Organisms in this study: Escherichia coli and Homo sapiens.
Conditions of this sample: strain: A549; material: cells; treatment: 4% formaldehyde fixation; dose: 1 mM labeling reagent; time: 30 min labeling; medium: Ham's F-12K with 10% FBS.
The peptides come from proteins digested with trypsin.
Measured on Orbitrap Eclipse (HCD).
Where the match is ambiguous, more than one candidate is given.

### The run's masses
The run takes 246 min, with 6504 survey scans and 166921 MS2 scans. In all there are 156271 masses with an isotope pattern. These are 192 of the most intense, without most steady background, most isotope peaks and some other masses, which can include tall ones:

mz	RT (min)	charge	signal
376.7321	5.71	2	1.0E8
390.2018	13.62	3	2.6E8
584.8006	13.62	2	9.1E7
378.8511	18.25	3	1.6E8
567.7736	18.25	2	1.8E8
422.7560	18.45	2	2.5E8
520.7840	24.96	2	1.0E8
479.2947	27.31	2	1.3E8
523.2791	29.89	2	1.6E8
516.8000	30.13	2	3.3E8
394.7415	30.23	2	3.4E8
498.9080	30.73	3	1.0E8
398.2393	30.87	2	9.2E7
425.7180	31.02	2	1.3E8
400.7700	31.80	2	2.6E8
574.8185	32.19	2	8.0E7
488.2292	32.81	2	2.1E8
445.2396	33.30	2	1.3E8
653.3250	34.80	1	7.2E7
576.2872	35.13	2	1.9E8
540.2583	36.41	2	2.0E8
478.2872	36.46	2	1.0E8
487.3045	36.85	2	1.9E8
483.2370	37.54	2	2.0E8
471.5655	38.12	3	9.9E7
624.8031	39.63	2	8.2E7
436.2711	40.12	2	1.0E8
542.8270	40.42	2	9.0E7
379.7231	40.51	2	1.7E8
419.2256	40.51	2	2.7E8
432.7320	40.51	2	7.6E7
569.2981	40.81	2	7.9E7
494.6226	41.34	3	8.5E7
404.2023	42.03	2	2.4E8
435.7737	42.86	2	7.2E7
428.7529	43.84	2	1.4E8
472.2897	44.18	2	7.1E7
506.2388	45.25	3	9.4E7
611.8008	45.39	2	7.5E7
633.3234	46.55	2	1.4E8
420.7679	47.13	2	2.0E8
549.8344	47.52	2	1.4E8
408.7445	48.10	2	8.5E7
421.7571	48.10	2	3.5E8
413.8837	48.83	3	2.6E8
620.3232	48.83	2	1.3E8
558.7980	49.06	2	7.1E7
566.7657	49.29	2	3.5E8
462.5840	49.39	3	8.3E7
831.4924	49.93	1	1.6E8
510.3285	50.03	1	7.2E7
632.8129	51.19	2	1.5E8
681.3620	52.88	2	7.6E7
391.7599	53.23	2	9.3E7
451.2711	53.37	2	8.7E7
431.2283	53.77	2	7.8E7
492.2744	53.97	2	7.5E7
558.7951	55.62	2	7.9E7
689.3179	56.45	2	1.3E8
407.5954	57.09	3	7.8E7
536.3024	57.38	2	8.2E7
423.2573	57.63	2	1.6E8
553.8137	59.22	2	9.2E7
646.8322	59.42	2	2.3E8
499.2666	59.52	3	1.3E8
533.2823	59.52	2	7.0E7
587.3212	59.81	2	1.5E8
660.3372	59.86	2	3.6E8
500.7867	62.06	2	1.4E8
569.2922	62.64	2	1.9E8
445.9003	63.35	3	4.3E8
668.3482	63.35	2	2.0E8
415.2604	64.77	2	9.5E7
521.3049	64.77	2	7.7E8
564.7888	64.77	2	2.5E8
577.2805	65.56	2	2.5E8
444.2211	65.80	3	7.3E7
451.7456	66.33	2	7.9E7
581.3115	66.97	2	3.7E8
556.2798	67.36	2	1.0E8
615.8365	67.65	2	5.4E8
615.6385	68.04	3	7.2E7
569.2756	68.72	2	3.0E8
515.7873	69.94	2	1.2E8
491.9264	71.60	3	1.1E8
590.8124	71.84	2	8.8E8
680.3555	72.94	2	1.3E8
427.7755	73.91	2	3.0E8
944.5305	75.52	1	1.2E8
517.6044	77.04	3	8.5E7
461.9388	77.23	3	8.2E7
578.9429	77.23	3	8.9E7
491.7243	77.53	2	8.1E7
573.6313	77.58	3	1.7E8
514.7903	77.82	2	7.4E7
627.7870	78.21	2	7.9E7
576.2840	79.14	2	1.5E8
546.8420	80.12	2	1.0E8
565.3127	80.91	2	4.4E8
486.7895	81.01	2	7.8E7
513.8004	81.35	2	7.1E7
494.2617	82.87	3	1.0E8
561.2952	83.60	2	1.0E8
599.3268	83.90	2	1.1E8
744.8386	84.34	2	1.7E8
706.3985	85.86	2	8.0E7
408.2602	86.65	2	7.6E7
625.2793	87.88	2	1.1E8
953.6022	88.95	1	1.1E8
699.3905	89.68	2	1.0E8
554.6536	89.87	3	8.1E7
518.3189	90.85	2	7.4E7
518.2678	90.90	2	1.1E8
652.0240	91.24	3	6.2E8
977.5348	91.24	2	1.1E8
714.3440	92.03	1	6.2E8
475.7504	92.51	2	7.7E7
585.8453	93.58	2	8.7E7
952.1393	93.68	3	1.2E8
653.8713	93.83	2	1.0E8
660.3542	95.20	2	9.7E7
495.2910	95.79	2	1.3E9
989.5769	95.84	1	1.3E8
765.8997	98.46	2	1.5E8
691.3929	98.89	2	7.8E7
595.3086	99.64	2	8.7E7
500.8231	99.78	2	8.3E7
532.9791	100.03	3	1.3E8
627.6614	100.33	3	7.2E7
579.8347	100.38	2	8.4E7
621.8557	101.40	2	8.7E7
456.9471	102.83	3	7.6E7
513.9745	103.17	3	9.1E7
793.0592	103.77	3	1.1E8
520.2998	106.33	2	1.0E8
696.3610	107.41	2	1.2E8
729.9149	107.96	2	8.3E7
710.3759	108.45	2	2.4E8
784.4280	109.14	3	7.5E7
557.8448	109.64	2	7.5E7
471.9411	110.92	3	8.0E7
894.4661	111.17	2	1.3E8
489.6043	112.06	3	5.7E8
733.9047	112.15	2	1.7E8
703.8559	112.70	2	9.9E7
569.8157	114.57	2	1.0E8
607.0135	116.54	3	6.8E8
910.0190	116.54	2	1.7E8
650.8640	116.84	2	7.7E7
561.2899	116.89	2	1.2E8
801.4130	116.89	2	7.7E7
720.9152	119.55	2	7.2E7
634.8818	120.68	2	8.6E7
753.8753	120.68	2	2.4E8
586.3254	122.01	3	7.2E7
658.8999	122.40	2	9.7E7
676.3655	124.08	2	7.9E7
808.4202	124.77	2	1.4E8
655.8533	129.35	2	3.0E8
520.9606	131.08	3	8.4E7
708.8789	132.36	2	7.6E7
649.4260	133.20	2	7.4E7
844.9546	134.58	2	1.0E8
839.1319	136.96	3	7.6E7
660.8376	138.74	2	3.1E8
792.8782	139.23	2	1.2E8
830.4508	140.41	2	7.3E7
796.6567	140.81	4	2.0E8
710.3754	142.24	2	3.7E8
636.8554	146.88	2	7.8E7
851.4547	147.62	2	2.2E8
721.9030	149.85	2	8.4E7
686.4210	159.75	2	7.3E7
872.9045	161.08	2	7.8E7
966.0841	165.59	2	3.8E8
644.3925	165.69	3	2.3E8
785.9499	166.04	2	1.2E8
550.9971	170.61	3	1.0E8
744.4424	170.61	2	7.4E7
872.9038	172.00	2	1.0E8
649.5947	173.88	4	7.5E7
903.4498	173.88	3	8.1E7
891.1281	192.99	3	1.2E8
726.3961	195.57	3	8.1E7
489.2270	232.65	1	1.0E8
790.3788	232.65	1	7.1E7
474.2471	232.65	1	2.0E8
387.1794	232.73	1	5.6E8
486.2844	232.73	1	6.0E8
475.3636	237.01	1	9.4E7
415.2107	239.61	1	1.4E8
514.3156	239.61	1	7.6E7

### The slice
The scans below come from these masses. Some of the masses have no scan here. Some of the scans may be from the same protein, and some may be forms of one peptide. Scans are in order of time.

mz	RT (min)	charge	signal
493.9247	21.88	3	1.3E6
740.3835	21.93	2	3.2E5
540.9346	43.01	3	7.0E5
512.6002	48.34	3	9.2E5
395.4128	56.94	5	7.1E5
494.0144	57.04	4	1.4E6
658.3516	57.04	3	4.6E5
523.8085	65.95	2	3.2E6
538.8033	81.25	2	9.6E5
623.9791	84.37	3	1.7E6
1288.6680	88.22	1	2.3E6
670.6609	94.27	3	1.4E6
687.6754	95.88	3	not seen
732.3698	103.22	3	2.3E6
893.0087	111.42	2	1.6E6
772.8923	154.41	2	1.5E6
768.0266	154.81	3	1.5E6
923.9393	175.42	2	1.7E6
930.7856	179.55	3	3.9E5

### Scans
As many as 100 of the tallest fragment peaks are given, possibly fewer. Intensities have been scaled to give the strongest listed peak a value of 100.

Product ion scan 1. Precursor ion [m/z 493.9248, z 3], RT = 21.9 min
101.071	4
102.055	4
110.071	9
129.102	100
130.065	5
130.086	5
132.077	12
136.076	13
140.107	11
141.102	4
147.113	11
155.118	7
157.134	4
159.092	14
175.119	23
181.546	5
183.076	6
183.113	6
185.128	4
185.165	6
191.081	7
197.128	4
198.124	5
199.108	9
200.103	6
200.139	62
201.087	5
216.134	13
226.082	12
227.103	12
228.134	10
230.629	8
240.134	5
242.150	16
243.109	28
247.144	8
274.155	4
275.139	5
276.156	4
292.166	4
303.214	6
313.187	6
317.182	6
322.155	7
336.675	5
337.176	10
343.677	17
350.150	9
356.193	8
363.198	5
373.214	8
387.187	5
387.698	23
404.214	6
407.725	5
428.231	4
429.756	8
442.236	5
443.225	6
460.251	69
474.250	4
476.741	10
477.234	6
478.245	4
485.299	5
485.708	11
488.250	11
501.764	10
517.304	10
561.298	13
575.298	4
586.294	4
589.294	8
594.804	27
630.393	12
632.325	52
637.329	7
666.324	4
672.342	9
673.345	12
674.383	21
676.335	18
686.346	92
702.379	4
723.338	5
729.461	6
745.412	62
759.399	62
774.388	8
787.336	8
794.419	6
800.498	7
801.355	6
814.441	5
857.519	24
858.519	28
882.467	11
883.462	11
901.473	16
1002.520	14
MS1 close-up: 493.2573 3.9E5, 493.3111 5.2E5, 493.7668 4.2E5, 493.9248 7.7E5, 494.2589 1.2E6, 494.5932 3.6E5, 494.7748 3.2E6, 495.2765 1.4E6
Peak labels:
- 102.055: immonium E
- 136.076: immonium Y
- 159.092: immonium W
- 175.119: y(1)
- 230.629: y(4)^2+
- 274.155: b(2)-H2O
- 275.139: b(2)-NH3
- 292.166: b(2)
- 313.187: int(SKP)
- 317.182: int(TSK)
- 343.677: y(6)^2+
- 363.198: y(3)
- 407.725: y(7)^2+
- 442.236: y(4)-H2O
- 443.225: y(4)-NH3
- 460.251: y(4)
- 478.245: b(3)
- 488.250: precursor-NH3^3+
- 501.764: y(9)^2+
- 586.294: y(10)-NH3^2+
- 589.294: y(5)
- 594.804: y(10)^2+
- 666.324: b(5)
- 676.335: y(11)^2+
- 686.346: y(6)
- 794.419: b(6)
- 814.441: y(7)
- 883.462: y(8)-H2O
- 901.473: y(8)
- 1002.520: y(9)
Best hit: KYWTSKPEPSTR, 99%
From: Tripartite motif-containing protein 16 (TRIM16, O95361) (or a close relative)
Further peaks fit a co-eluting peptide: KGAVITQIR/2 at m/z 493.31, with y(5) 630.393, y(6) 729.461, y(7) 800.498, y(8) 857.519

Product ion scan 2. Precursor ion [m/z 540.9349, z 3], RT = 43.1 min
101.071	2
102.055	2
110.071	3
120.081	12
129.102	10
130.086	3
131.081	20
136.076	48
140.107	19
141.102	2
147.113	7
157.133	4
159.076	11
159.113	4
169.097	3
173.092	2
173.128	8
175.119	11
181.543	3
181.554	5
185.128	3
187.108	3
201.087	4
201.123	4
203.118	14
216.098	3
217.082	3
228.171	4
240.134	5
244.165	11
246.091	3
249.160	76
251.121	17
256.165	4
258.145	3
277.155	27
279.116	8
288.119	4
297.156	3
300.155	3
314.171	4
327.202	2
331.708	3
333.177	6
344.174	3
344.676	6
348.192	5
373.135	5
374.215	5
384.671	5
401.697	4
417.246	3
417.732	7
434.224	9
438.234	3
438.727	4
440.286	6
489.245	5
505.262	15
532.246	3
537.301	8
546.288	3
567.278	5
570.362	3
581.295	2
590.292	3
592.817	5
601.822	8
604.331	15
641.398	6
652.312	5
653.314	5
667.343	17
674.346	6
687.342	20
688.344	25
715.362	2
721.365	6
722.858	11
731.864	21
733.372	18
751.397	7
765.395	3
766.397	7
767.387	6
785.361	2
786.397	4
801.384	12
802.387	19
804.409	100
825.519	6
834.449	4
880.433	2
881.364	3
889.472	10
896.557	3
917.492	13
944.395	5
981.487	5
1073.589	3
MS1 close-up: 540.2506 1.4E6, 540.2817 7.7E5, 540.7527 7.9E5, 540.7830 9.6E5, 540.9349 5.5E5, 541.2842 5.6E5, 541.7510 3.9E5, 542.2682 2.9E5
Peak labels:
- 101.071: immonium Q
- 102.055: immonium E
- 131.081: a(2)
- 159.076: b(2)
- 175.119: y(1)
- 288.119: b(3)
- 417.246: y(3)
- 537.301: y(8)^2+
- 546.288: y(4)
- 592.817: y(9)-H2O^2+
- 601.822: y(9)^2+
- 667.343: y(10)^2+
- 674.346: y(5)
- 722.858: y(11)-H2O^2+
- 731.864: y(11)^2+
- 767.387: y(12)^2+
- 889.472: y(7)
- 1073.589: y(8)
Best hit: SAEMEK(prop)SKQELER, 85%
From: Tripartite motif-containing protein 16 (TRIM16, O95361)

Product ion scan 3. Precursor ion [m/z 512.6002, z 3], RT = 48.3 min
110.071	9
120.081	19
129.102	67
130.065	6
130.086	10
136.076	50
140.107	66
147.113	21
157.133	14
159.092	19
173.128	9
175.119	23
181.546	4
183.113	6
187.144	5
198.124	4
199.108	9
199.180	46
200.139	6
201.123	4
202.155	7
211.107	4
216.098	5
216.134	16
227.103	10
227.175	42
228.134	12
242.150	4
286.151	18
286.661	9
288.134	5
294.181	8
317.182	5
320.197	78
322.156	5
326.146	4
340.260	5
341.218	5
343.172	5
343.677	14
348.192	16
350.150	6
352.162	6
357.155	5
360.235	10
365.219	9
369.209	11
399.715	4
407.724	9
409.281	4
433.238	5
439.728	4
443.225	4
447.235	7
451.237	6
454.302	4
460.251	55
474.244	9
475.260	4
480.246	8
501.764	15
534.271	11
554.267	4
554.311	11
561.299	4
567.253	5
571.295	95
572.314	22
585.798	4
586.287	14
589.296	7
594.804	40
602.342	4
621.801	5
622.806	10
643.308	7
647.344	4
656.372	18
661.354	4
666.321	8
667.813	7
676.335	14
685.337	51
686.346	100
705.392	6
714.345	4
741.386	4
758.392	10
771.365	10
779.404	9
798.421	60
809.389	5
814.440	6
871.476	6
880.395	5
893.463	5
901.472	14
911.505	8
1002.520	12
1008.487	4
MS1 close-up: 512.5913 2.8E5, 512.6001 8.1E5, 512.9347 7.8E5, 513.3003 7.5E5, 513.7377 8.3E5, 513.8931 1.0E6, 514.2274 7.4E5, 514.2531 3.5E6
Against scan 1, the neutral mass is about 56.03 Da heavier. Recurring here: scan 1's y(6)^2+, y(7), y(7)^2+, y(8), y(9), y(9)^2+, y(10)^2+ and y(11)^2+. Moved by the same mass: that scan's b(2) to 348.192, b(3) to 534.271.
Peak labels:
- 136.076: immonium Y
- 157.133: a(1)
- 159.092: immonium W
- 175.119: y(1)
- 198.124: int(SK-H2O)
- 199.108: int(PE-CO)
- 216.134: int(SK)
- 227.103: int(PE)
- 288.134: int(WT)
- 317.182: int(TSK)
- 320.197: a(2)
- 322.156: int(YW-CO)
- 343.677: y(6)^2+
- 348.192: b(2)
- 350.150: int(YW)
- 407.724: y(7)^2+
- 443.225: y(4)-NH3
- 451.237: y(8)^2+
- 460.251: y(4)
- 501.764: y(9)^2+
- 534.271: b(3)
- 585.798: y(10)-H2O^2+
- 586.287: y(10)-NH3^2+
- 589.296: y(5)
- 594.804: y(10)^2+
- 676.335: y(11)^2+
- 686.346: y(6)
- 814.440: y(7)
- 901.472: y(8)
- 1002.520: y(9)
Best hit: K(prop)YWTSKPEPSTR, 90%
From: Tripartite motif-containing protein 16 (TRIM16, O95361) (or a close relative)

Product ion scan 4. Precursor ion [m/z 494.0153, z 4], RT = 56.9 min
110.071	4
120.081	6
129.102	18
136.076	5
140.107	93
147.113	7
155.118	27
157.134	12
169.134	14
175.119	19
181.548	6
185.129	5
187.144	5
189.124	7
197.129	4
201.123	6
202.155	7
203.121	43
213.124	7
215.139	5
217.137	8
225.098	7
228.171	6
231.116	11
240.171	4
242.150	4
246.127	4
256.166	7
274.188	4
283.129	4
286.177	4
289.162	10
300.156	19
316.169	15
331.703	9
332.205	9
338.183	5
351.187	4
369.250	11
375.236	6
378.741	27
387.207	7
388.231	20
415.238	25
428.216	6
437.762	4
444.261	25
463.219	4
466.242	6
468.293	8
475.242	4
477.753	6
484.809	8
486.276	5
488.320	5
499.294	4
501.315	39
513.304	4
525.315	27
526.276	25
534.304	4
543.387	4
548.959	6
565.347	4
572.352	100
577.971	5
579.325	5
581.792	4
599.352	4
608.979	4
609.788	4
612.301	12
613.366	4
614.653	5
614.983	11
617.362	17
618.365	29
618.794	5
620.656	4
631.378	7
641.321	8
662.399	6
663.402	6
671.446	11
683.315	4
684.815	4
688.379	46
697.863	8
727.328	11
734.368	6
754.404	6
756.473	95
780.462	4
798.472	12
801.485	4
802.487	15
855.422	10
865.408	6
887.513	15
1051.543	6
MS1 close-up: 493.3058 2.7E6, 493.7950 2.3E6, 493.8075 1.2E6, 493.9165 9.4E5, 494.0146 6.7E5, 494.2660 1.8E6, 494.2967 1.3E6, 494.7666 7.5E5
Peak labels:
- 110.071: immonium H
- 175.119: y(1)
- 242.150: b(2)
- 351.187: y(8)^3+
- 388.231: b(7)-H2O^2+
- 428.216: y(6)^2+
- 466.242: b(4)
- 475.242: y(3)
- 477.753: y(7)^2+
- 526.276: y(8)^2+
- 548.959: y(13)^3+
- 577.971: y(14)^3+
- 579.325: b(5)
- 581.792: y(9)-H2O^2+
- 612.301: y(4)
- 620.656: y(15)^3+
- 641.321: y(10)^2+
- 697.863: y(11)^2+
- 727.328: y(5)
- 754.404: y(12)^2+
- 855.422: y(6)
- 1051.543: y(8)
Best hit: LQSHLLTEPVKDHNWR, 90%
From: Tripartite motif-containing protein 16 (TRIM16, O95361)

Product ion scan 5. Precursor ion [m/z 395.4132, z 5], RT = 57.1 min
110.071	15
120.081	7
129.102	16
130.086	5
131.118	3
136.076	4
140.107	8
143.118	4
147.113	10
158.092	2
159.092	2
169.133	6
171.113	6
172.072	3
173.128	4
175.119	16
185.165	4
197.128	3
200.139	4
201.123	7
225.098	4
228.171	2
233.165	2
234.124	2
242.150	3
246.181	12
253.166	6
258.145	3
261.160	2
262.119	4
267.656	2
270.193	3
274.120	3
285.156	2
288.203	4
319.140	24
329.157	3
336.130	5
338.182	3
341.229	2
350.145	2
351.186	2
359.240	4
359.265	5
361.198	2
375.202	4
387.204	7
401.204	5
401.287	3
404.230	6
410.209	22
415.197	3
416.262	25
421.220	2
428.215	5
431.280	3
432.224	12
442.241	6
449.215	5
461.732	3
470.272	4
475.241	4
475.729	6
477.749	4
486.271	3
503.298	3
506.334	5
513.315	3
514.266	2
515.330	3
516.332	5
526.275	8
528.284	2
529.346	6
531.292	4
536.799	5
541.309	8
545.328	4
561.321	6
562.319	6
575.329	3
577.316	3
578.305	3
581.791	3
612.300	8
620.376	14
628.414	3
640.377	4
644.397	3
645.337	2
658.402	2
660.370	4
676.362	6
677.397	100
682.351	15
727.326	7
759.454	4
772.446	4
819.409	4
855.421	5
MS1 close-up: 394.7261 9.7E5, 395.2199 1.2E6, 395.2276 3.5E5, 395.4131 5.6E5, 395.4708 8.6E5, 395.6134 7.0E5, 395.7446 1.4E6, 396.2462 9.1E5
The same neutral mass as scan 4, at another charge and at about the same time. Shared peaks include scan 4's y(3), y(4), y(5), y(6), y(6)^2+, y(7)^2+, y(8)^2+ and y(8)^3+.
Peak labels:
- 110.071: immonium H
- 158.092: y(1)-NH3
- 159.092: immonium W
- 175.119: y(1)
- 242.150: b(2)
- 351.186: y(8)^3+
- 361.198: y(2)
- 428.215: y(6)^2+
- 449.215: b(4)-NH3
- 475.241: y(3)
- 477.749: y(7)^2+
- 526.275: y(8)^2+
- 581.791: y(9)-H2O^2+
- 612.300: y(4)
- 727.326: y(5)
- 855.421: y(6)
Best hit: LQSHLLTEPVKDHNWR, 99%
From: Tripartite motif-containing protein 16 (TRIM16, O95361)
Further peaks fit a co-eluting peptide: IGNFIVK/2 at m/z 395.74, with y(1) 147.113, b(2) 171.113, y(2) 246.181, b(3) 285.156, y(3) 359.265, b(4) 432.224, y(4) 506.334, y(5) 620.376, y(6) 677.397

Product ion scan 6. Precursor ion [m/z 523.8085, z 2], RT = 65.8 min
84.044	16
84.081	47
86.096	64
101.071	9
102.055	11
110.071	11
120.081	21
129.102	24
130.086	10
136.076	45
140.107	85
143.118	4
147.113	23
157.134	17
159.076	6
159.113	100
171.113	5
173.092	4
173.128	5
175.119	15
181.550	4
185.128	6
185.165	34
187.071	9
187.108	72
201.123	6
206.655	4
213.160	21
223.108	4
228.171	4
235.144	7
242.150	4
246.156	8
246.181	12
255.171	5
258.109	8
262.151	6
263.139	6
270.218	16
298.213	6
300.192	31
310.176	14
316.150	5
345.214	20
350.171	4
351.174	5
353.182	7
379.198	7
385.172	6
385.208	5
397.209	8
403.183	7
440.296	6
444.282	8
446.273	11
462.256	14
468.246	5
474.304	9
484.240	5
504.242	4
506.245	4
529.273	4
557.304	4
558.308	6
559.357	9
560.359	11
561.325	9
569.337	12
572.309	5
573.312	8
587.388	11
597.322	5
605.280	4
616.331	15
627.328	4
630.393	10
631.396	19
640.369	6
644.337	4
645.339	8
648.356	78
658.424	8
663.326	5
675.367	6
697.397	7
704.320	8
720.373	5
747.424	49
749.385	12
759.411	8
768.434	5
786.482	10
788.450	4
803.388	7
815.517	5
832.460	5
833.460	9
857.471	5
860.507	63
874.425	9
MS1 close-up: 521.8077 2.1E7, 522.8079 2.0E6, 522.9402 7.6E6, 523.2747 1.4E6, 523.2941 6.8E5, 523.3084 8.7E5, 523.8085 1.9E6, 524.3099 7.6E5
Peak labels:
- 84.044: immonium E-H2O
- 84.081: immonium K-NH3
- 86.096: immonium L/I
- 102.055: immonium E
- 129.102: y(1)-H2O
- 130.086: y(1)-NH3
- 147.113: y(1)
- 159.113: a(2)
- 187.108: b(2)
- 228.171: y(2)-H2O
- 246.181: y(2)
- 300.192: b(3)
- 316.150: int(VSE)
- 403.183: int(SVSE)
- 462.256: y(4)
- 561.325: y(5)
- 648.356: y(6)
- 747.424: y(7)
- 860.507: y(8)
Best hit: SVLVSVSEVK, 99%
From: Tripartite motif-containing protein 16 (TRIM16, O95361)
Further peaks fit a co-eluting peptide: LRGIEQAVQSHAVAEEEAR/4 at m/z 524.02, with y(1) 175.119, y(2) 246.156, b(4) 440.296, y(4) 504.242, b(5) 569.337, b(6) 697.397, y(6) 704.320, b(7) 768.434, y(7) 803.388, y(8) 874.425

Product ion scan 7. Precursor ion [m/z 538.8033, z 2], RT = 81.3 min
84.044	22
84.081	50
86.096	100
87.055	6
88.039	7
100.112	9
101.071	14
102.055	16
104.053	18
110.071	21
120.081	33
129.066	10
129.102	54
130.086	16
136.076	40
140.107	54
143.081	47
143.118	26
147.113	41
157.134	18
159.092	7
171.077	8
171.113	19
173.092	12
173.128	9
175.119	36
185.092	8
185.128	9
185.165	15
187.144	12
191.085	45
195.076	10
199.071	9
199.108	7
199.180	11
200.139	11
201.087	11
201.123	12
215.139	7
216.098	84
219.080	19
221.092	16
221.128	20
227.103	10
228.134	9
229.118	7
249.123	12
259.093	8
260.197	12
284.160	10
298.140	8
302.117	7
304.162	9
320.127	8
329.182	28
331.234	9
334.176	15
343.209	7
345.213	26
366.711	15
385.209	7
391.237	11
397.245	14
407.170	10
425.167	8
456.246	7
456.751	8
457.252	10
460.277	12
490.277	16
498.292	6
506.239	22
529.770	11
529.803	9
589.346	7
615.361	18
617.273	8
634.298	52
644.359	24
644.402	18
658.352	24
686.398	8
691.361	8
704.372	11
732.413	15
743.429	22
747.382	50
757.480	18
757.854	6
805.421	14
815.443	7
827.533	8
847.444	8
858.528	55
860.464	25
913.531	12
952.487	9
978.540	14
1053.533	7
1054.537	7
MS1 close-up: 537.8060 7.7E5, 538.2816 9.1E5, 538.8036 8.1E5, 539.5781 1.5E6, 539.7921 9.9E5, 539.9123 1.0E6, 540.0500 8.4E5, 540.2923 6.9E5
Peak labels:
- 84.044: immonium E-H2O
- 84.081: immonium K-NH3
- 86.096: immonium L/I
- 102.055: immonium E
- 104.053: immonium M
- 129.102: y(1)-H2O
- 130.086: y(1)-NH3
- 147.113: y(1)
- 191.085: a(2)
- 219.080: b(2)
- 260.197: y(2)
- 302.117: b(3)-H2O
- 320.127: b(3)
- 331.234: y(3)
- 385.209: int(K(prop)EA)
- 456.751: b(8)-H2O^2+
- 460.277: y(4)
- 498.292: int(LK(prop)EA)
- 529.803: precursor-H2O^2+
- 644.402: y(5)
- 757.480: y(6)
- 858.528: y(7)
Best hit: SMTLK(prop)EAIK, 90%
From: Proteasome subunit alpha type-5 (PSMA5, P28066)

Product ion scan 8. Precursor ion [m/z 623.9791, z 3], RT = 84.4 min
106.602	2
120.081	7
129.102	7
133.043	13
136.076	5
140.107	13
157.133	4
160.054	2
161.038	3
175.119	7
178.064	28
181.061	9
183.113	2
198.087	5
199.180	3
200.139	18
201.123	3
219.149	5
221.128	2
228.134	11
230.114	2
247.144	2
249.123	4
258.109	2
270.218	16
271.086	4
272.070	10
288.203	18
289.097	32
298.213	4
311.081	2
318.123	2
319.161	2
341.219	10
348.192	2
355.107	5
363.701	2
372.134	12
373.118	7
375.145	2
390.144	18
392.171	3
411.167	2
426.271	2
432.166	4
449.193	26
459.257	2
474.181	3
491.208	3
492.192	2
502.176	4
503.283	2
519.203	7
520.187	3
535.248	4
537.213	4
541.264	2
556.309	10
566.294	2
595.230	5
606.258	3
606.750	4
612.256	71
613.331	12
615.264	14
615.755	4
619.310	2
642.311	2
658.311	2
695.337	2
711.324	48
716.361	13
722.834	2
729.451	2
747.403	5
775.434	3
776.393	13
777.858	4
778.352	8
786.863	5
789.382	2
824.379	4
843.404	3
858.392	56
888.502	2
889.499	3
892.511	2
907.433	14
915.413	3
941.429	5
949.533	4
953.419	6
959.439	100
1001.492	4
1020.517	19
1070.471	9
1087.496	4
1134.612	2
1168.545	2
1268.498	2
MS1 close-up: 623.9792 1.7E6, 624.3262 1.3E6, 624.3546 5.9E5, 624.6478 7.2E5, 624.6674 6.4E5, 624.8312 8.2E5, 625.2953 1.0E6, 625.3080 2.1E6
Peak labels:
- 120.081: immonium F
- 136.076: immonium Y
- 157.133: a(1)
- 175.119: y(1)
- 270.218: a(2)
- 288.203: y(2)
- 298.213: b(2)
- 426.271: b(3)
- 459.257: b(7)^2+
- 541.264: y(8)^2+
- 566.294: y(4)
- 658.311: y(10)^2+
- 695.337: y(5)
- 722.834: y(11)^2+
- 777.858: y(12)-H2O^2+
- 778.352: y(12)-NH3^2+
- 786.863: y(12)^2+
- 824.379: y(6)
- 843.404: y(13)^2+
- 953.419: y(7)
- 1168.545: y(9)
Best hit: K(prop)LQEFSKEEEYDIR, 40%
From: Tripartite motif-containing protein 16 (TRIM16, O95361) (or a close relative), if the peptide is right

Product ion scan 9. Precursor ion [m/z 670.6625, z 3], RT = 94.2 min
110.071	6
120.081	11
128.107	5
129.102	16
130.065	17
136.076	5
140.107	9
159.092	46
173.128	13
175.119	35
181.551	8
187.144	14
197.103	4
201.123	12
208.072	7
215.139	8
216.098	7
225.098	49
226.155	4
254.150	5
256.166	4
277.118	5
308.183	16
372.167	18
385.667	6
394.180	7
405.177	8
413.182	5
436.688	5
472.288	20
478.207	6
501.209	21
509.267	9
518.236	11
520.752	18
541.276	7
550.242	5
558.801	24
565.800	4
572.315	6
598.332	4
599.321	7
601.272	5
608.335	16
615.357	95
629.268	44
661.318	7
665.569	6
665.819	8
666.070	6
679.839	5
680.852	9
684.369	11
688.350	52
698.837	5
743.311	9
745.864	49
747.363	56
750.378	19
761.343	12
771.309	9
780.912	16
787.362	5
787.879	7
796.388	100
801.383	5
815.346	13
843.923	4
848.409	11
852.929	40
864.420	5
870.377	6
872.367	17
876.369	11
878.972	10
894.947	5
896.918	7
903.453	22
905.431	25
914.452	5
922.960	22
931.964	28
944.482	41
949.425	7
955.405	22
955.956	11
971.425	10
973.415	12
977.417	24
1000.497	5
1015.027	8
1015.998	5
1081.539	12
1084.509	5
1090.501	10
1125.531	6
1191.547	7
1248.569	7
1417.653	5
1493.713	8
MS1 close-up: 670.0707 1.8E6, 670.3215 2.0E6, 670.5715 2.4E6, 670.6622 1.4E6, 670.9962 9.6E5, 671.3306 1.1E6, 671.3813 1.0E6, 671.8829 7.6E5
Peak labels:
- 110.071: immonium H
- 136.076: immonium Y
- 159.092: immonium W
- 173.128: a(2)
- 175.119: y(1)
- 201.123: b(2)
- 413.182: int(PWE)
- 472.288: y(4)
- 541.276: y(9)^2+
- 550.242: int(PWEH)
- 684.369: y(6)
- 698.837: y(11)^2+
- 747.363: y(12)^2+
- 761.343: b(13)-NH3^2+
- 848.409: y(14)^2+
- 896.918: y(15)-NH3^2+
- 905.431: y(15)^2+
- 944.482: y(8)
- 955.956: y(16)^2+
- 1081.539: y(9)
- 1493.713: y(12)
Best hit: VTNTTPWEHPYPDLPSR, 99%
From: Tripartite motif-containing protein 16 (TRIM16, O95361) (or a close relative)
Further peaks fit a co-eluting peptide: SHFEQWGTLTDC(cam)VVMRDPNTKR/4 at m/z 670.07, with b(2) 225.098, b(3) 372.167, b(4) 501.209, y(5) 615.357, b(5) 629.268, b(6) 815.346, b(7) 872.367, b(8) 973.415

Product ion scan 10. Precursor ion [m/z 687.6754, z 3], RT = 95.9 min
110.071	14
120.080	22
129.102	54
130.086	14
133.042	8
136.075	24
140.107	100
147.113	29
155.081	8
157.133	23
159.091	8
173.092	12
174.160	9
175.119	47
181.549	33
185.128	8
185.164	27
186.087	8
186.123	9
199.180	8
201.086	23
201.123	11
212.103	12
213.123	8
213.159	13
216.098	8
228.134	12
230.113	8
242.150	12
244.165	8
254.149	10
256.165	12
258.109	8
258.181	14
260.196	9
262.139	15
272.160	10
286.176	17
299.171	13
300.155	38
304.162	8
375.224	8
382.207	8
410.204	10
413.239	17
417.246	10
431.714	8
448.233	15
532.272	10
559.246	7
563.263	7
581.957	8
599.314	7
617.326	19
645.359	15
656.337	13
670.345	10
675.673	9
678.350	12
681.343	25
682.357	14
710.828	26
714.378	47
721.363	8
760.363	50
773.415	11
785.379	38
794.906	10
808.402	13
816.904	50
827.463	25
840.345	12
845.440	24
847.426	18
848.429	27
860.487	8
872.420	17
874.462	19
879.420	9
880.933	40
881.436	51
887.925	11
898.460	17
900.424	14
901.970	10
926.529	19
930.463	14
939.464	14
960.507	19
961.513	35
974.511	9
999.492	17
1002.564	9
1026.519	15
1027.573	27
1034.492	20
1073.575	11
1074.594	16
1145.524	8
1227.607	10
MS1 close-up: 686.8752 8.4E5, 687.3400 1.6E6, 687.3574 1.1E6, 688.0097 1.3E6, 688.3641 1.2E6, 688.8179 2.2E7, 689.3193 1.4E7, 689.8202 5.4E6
Peak labels:
- 133.042: immonium C(cam)
- 175.119: y(1)
- 304.162: y(2)
- 417.246: y(3)
- 532.272: y(4)
- 645.359: y(5)
- 656.337: b(5)
- 681.343: precursor-H2O^3+
- 773.415: y(6)
- 785.379: b(6)
- 874.462: y(7)
- 881.436: b(7)-NH3
- 898.460: b(7)
- 1026.519: b(8)
- 1034.492: y(8)
- 1145.524: y(9)-NH3
Best hit: RDK(prop)EAELQC(cam)TQLDLER picked at isotope +1, 90%
From: Tripartite motif-containing protein 16 (TRIM16, O95361)

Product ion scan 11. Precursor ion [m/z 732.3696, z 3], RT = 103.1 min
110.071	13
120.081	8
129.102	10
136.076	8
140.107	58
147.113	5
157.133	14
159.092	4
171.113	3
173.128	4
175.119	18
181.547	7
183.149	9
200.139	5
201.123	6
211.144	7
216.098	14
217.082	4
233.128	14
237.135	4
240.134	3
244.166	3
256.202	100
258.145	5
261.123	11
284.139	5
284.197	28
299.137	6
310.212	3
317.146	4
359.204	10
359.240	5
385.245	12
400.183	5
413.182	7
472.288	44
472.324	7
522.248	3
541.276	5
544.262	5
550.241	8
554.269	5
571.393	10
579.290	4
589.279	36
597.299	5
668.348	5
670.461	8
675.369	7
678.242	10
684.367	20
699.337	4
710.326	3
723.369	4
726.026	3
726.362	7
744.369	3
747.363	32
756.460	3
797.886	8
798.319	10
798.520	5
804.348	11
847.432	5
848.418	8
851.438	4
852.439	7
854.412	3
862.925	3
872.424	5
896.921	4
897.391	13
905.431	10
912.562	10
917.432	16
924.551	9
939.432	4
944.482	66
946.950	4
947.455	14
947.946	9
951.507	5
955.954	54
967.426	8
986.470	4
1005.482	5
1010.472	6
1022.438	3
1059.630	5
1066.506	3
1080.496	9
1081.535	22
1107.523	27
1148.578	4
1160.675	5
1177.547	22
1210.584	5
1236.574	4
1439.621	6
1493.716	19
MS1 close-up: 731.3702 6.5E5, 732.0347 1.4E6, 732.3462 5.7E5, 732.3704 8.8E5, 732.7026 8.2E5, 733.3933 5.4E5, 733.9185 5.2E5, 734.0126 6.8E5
Peak labels:
- 110.071: immonium H
- 136.076: immonium Y
- 157.133: a(1)
- 159.092: immonium W
- 173.128: int(VT-CO)
- 175.119: y(1)
- 183.149: int(LP-CO)
- 201.123: int(VT)
- 211.144: int(LP)
- 216.098: int(TN)
- 233.128: int(PY-CO)
- 256.202: a(2)
- 261.123: int(PY)
- 284.139: int(PW)
- 284.197: b(2)
- 299.137: int(TNT-H2O)
- 317.146: int(TNT)
- 359.204: y(3)
- 385.245: b(3)
- 413.182: int(PWE)
- 472.288: y(4)
- 541.276: y(9)^2+
- 550.241: int(PWEH)
- 684.367: y(6)
- 726.026: precursor-H2O^3+
- 726.362: precursor-NH3^3+
- 747.363: y(12)^2+
- 797.886: y(13)^2+
- 847.432: y(7)
- 848.418: y(14)^2+
- 896.921: y(15)-NH3^2+
- 905.431: y(15)^2+
- 944.482: y(8)
- 946.950: y(16)-H2O^2+
- 947.455: y(16)-H2O^2+ isotope
- 955.954: y(16)^2+
- 1005.482: y(17)^2+
- 1081.535: y(9)
- 1210.584: y(10)
- 1493.716: y(12)
Best hit: K(prop)VTNTTPWEHPYPDLPSR picked at isotope +1, 75%
From: Tripartite motif-containing protein 16 (TRIM16, O95361) (or a close relative), if the peptide is right

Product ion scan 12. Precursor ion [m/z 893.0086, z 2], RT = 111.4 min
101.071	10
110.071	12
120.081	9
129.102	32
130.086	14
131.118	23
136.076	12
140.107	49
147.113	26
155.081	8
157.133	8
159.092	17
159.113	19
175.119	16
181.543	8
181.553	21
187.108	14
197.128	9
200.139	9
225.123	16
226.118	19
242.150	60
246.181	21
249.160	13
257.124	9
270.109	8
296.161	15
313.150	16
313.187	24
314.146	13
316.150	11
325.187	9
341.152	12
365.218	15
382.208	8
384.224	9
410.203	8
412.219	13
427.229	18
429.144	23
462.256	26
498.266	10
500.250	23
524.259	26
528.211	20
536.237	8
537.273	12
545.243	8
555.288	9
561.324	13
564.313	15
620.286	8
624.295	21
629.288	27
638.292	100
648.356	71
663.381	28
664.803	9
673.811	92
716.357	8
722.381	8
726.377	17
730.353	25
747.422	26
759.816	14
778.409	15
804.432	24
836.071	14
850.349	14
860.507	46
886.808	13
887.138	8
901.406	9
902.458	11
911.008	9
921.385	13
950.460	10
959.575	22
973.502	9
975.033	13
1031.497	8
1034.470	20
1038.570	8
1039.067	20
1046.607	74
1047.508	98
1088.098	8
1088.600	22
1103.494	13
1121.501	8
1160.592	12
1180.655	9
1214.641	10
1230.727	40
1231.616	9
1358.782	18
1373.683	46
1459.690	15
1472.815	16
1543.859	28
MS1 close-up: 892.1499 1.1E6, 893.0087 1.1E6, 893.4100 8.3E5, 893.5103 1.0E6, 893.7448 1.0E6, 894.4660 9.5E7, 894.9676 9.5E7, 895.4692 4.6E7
Relative to scan 6, this peptide measures about 738.40 Da heavier. Shared peaks include scan 6's y(1), y(2), y(4), y(5), y(6), y(7) and y(8).
Peak labels:
- 101.071: immonium Q
- 129.102: y(1)-H2O
- 130.086: y(1)-NH3
- 147.113: y(1)
- 225.123: b(2)-NH3
- 242.150: b(2)
- 246.181: y(2)
- 296.161: b(3)-NH3
- 313.187: b(3)
- 314.146: int(QAN)
- 316.150: int(VSE)
- 410.203: b(4)-NH3
- 427.229: b(4)
- 462.256: y(4)
- 498.266: int(ANQK(prop))
- 537.273: b(5)-H2O
- 555.288: b(5)
- 561.324: y(5)
- 648.356: y(6)
- 722.381: b(6)-NH3
- 747.422: y(7)
- 860.507: y(8)
- 959.575: y(9)
- 1046.607: y(10)
- 1230.727: y(11)
- 1358.782: y(12)
- 1543.859: y(14)
Best hit: LQANQK(prop)SVLVSVSEVK, 90%
From: Tripartite motif-containing protein 16 (TRIM16, O95361)

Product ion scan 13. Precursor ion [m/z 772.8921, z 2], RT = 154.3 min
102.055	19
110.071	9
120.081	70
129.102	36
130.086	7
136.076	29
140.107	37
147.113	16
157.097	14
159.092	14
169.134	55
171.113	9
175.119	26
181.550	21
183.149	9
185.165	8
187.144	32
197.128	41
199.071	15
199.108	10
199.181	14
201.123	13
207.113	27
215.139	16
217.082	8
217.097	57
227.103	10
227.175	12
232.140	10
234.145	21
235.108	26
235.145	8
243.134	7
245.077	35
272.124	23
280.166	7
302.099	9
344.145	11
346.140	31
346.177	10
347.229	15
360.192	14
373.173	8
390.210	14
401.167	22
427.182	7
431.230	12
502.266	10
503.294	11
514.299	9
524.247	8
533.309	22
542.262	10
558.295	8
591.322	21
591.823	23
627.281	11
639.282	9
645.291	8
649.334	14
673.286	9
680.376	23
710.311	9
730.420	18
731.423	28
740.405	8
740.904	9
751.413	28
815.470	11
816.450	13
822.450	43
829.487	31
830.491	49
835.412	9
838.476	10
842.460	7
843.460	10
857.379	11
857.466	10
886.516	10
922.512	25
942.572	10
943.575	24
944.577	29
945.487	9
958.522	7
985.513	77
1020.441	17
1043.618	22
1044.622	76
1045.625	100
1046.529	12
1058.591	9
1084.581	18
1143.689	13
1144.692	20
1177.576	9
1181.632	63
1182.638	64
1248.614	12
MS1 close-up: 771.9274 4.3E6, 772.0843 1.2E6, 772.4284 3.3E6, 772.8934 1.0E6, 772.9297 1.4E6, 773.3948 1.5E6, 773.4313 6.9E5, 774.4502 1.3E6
Peak labels:
- 102.055: immonium E
- 120.081: immonium F
- 129.102: y(1)-H2O
- 130.086: y(1)-NH3
- 136.076: immonium Y
- 147.113: y(1)
- 159.092: immonium W
- 207.113: a(2)
- 217.097: b(2)-H2O
- 234.145: y(2)
- 235.108: b(2)
- 346.140: b(3)-H2O
- 347.229: y(3)
- 360.192: int(PVY)
- 431.230: int(PVYA)
- 502.266: int(PVYAA)
- 533.309: y(4)
- 542.262: b(5)-H2O
- 591.322: y(10)^2+
- 591.823: y(10)^2+ isotope
- 649.334: int(PVYAAF)
- 680.376: y(5)
- 751.413: y(6)
- 822.450: y(7)
- 985.513: y(8)
- 1084.581: y(9)
- 1181.632: y(10)
- 1182.638: y(10) isotope
Best hit: FSEPVYAAFWLSK, 99%
From: Tripartite motif-containing protein 16 (TRIM16, O95361) (or a close relative)
Further peaks fit a co-eluting peptide: GVDEVTIVNILTNR/2 at m/z 771.93, with b(2) 157.097, y(1) 175.119, b(3) 272.124, y(3) 390.210, b(4) 401.167, y(4) 503.294, y(6) 730.420, y(7) 829.487, y(8) 942.572, y(9) 1043.618

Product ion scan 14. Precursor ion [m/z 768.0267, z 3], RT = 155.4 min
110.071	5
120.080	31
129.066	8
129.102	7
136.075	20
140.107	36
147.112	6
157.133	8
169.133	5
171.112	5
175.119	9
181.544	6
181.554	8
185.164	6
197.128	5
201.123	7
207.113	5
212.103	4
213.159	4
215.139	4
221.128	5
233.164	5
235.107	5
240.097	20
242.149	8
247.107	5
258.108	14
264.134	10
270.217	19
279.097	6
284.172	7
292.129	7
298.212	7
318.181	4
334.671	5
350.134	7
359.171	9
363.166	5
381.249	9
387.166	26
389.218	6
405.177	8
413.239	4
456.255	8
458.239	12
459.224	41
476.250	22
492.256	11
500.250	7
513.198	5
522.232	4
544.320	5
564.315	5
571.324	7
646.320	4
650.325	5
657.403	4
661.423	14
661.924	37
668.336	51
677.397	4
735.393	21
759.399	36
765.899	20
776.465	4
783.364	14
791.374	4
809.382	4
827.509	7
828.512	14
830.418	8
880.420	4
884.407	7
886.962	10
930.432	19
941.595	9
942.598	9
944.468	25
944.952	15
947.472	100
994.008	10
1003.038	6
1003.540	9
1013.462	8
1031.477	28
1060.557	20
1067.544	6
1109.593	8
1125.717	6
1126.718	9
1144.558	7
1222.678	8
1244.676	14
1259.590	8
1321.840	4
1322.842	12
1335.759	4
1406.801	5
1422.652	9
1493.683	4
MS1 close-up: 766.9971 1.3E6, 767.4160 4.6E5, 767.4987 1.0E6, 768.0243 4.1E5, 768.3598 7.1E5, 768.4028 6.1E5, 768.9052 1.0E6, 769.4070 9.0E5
Peak labels:
- 110.071: immonium H
- 120.080: immonium F
- 129.102: y(1)-H2O
- 136.075: immonium Y
- 147.112: y(1)
- 240.097: b(2)-H2O
- 258.108: b(2)
- 284.172: y(2)
- 334.671: y(6)^2+
- 350.134: int(AYD)
- 363.166: int(QYA)
- 387.166: b(3)-H2O
- 389.218: int(QFL)
- 405.177: b(3)
- 456.255: y(4)
- 476.250: int(LQYA)
- 500.250: b(4)-H2O
- 513.198: int(YAYD)
- 522.232: int(PDTAH)
- 646.320: b(5)
- 650.325: y(6)-H2O
- 668.336: y(6)
- 783.364: y(7)
- 791.374: b(6)-H2O
- 809.382: b(6)
- 880.420: b(7)
- 930.432: y(8)
- 1013.462: y(9)-H2O
- 1031.477: y(9)
- 1144.558: y(10)
- 1259.590: y(11)
- 1422.652: y(12)
- 1493.683: y(13)
Best hit: EQFLQYAYDITFDPDTAHK, 99%
From: Tripartite motif-containing protein 16 (TRIM16, O95361)

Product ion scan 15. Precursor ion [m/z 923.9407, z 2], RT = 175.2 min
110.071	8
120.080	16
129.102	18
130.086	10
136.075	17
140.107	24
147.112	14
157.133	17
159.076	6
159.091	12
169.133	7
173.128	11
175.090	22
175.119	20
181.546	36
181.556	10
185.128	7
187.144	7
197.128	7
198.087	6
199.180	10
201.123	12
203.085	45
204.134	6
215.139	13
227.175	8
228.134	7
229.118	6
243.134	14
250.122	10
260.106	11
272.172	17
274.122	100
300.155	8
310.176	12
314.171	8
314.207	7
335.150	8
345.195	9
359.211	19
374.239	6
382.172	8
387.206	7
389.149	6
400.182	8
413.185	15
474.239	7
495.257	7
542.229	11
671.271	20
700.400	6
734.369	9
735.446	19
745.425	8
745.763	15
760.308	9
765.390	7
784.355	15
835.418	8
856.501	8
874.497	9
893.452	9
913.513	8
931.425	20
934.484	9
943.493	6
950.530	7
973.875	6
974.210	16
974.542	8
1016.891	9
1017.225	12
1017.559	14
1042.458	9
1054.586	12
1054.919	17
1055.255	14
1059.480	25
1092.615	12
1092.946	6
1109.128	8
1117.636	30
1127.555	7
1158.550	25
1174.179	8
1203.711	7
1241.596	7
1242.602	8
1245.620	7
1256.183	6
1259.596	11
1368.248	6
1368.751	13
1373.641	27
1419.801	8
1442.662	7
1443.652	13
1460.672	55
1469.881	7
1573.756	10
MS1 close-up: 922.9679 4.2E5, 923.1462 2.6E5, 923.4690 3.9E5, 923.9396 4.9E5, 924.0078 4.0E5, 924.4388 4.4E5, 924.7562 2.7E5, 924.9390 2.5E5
Peak labels:
- 120.080: immonium F
- 129.102: y(1)-H2O
- 130.086: y(1)-NH3
- 136.075: immonium Y
- 147.112: y(1)
- 175.090: a(2)
- 203.085: b(2)
- 250.122: y(2)
- 274.122: b(3)
- 359.211: a(4)
- 387.206: b(4)
- 413.185: y(3)
- 474.239: b(5)
- 542.229: y(4)
- 671.271: y(5)
- 784.355: y(6)
- 931.425: y(7)
- 1042.458: y(8)-NH3
- 1059.480: y(8)
- 1158.550: y(9)
- 1241.596: y(10)-H2O
- 1242.602: y(10)-H2O isotope
- 1259.596: y(10)
- 1373.641: y(11)
- 1442.662: y(12)-H2O
- 1443.652: y(12)-NH3
- 1460.672: y(12)
- 1573.756: y(13)
Best hit: MAAISNTVQFLEEYCK, 99%
From: Tripartite motif-containing protein 16 (TRIM16, O95361) (or a close relative)

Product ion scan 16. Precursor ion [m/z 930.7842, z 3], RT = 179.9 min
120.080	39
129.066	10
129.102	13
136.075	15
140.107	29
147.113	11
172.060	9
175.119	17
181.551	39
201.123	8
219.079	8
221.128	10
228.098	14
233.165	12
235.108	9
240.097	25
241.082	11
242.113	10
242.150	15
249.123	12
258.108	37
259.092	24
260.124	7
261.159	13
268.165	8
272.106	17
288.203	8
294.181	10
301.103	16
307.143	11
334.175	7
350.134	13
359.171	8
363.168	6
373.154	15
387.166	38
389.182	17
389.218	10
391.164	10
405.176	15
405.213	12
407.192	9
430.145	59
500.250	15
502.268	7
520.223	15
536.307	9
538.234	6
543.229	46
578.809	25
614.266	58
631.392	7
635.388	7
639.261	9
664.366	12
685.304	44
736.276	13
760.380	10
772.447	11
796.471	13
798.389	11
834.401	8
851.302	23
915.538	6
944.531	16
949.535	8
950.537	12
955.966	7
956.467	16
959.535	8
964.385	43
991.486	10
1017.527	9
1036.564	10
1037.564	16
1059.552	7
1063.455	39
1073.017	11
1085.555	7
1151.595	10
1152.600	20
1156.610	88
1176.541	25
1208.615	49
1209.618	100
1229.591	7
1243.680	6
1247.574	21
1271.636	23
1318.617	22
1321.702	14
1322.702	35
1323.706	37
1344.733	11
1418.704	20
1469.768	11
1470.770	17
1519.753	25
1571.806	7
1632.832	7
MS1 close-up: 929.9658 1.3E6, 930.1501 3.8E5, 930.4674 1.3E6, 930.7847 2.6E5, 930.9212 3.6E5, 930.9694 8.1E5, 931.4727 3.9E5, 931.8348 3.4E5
Compared with scan 14, the neutral mass is about 488.27 Da heavier. The peaks in common include that scan's b(2) and b(3). Shifted by that mass, divided by the ion's charge: scan 14's y(1) to 635.388 (y(4) here), y(2) to 772.447 (y(5) here), y(4) to 944.531 (y(7) here), y(6) to 1156.610 (y(9) here), y(6)^2+ to 578.809 (y(9)^2+ here).
Peak labels:
- 120.080: immonium F
- 136.075: immonium Y
- 175.119: y(1)
- 240.097: b(2)-H2O
- 241.082: b(2)-NH3
- 258.108: b(2)
- 288.203: y(2)
- 350.134: int(AYD)
- 363.168: int(QYA)
- 387.166: b(3)-H2O
- 389.218: int(QFL)
- 405.176: b(3)
- 405.213: int(LQY)
- 500.250: b(4)-H2O
- 578.809: y(9)^2+
- 635.388: y(4)
- 760.380: y(12)^2+
- 772.447: y(5)
- 944.531: y(7)
- 955.966: y(15)^2+
- 991.486: y(16)^2+
- 1059.552: y(8)
- 1073.017: y(17)^2+
- 1156.610: y(9)
- 1271.636: y(10)
- 1418.704: y(11)
- 1519.753: y(12)
- 1632.832: y(13)
Best hit: EQFLQYAYDITFDPDTAHK(prop)YLR, 90%
From: Tripartite motif-containing protein 16 (TRIM16, O95361)

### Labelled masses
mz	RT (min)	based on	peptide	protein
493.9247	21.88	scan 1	KYWTSKPEPSTR	TRIM16 (or a close relative)
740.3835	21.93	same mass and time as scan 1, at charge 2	KYWTSKPEPSTR	TRIM16 (or a close relative)
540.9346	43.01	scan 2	SAEMEK(prop)SKQELER	TRIM16
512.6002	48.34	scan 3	K(prop)YWTSKPEPSTR	TRIM16 (or a close relative)
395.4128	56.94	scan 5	LQSHLLTEPVKDHNWR	TRIM16
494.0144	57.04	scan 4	LQSHLLTEPVKDHNWR	TRIM16
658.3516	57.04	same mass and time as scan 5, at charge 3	LQSHLLTEPVKDHNWR	TRIM16
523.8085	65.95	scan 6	SVLVSVSEVK	TRIM16
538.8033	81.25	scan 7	SMTLK(prop)EAIK	PSMA5
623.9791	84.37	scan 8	K(prop)LQEFSKEEEYDIR (only a guess)	TRIM16 (or a close relative), if the peptide is right
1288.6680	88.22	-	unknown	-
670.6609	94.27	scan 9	VTNTTPWEHPYPDLPSR	TRIM16 (or a close relative)
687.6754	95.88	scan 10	RDK(prop)EAELQC(cam)TQLDLER picked at isotope +1	TRIM16
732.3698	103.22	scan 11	K(prop)VTNTTPWEHPYPDLPSR picked at isotope +1 (uncertain)	TRIM16 (or a close relative), if the peptide is right
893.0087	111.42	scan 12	LQANQK(prop)SVLVSVSEVK	TRIM16
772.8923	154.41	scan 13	FSEPVYAAFWLSK	TRIM16 (or a close relative)
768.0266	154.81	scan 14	EQFLQYAYDITFDPDTAHK	TRIM16
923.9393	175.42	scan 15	MAAISNTVQFLEEYCK	TRIM16 (or a close relative)
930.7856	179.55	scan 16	EQFLQYAYDITFDPDTAHK(prop)YLR	TRIM16

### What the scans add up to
- Scans 1, 2, 3, 4, 5, 6, 9, 10, 12, 13, 14, 15 and 16: 11 peptides of Tripartite motif-containing protein 16 (TRIM16, O95361). These scans cover residues 114-129, 170-185, 197-212, 259-287, 354-387, 395-411 and 526-538 of its 564 residues. 4 of the peptides could also come from a close relative. Scans 8 and 11 may belong here too.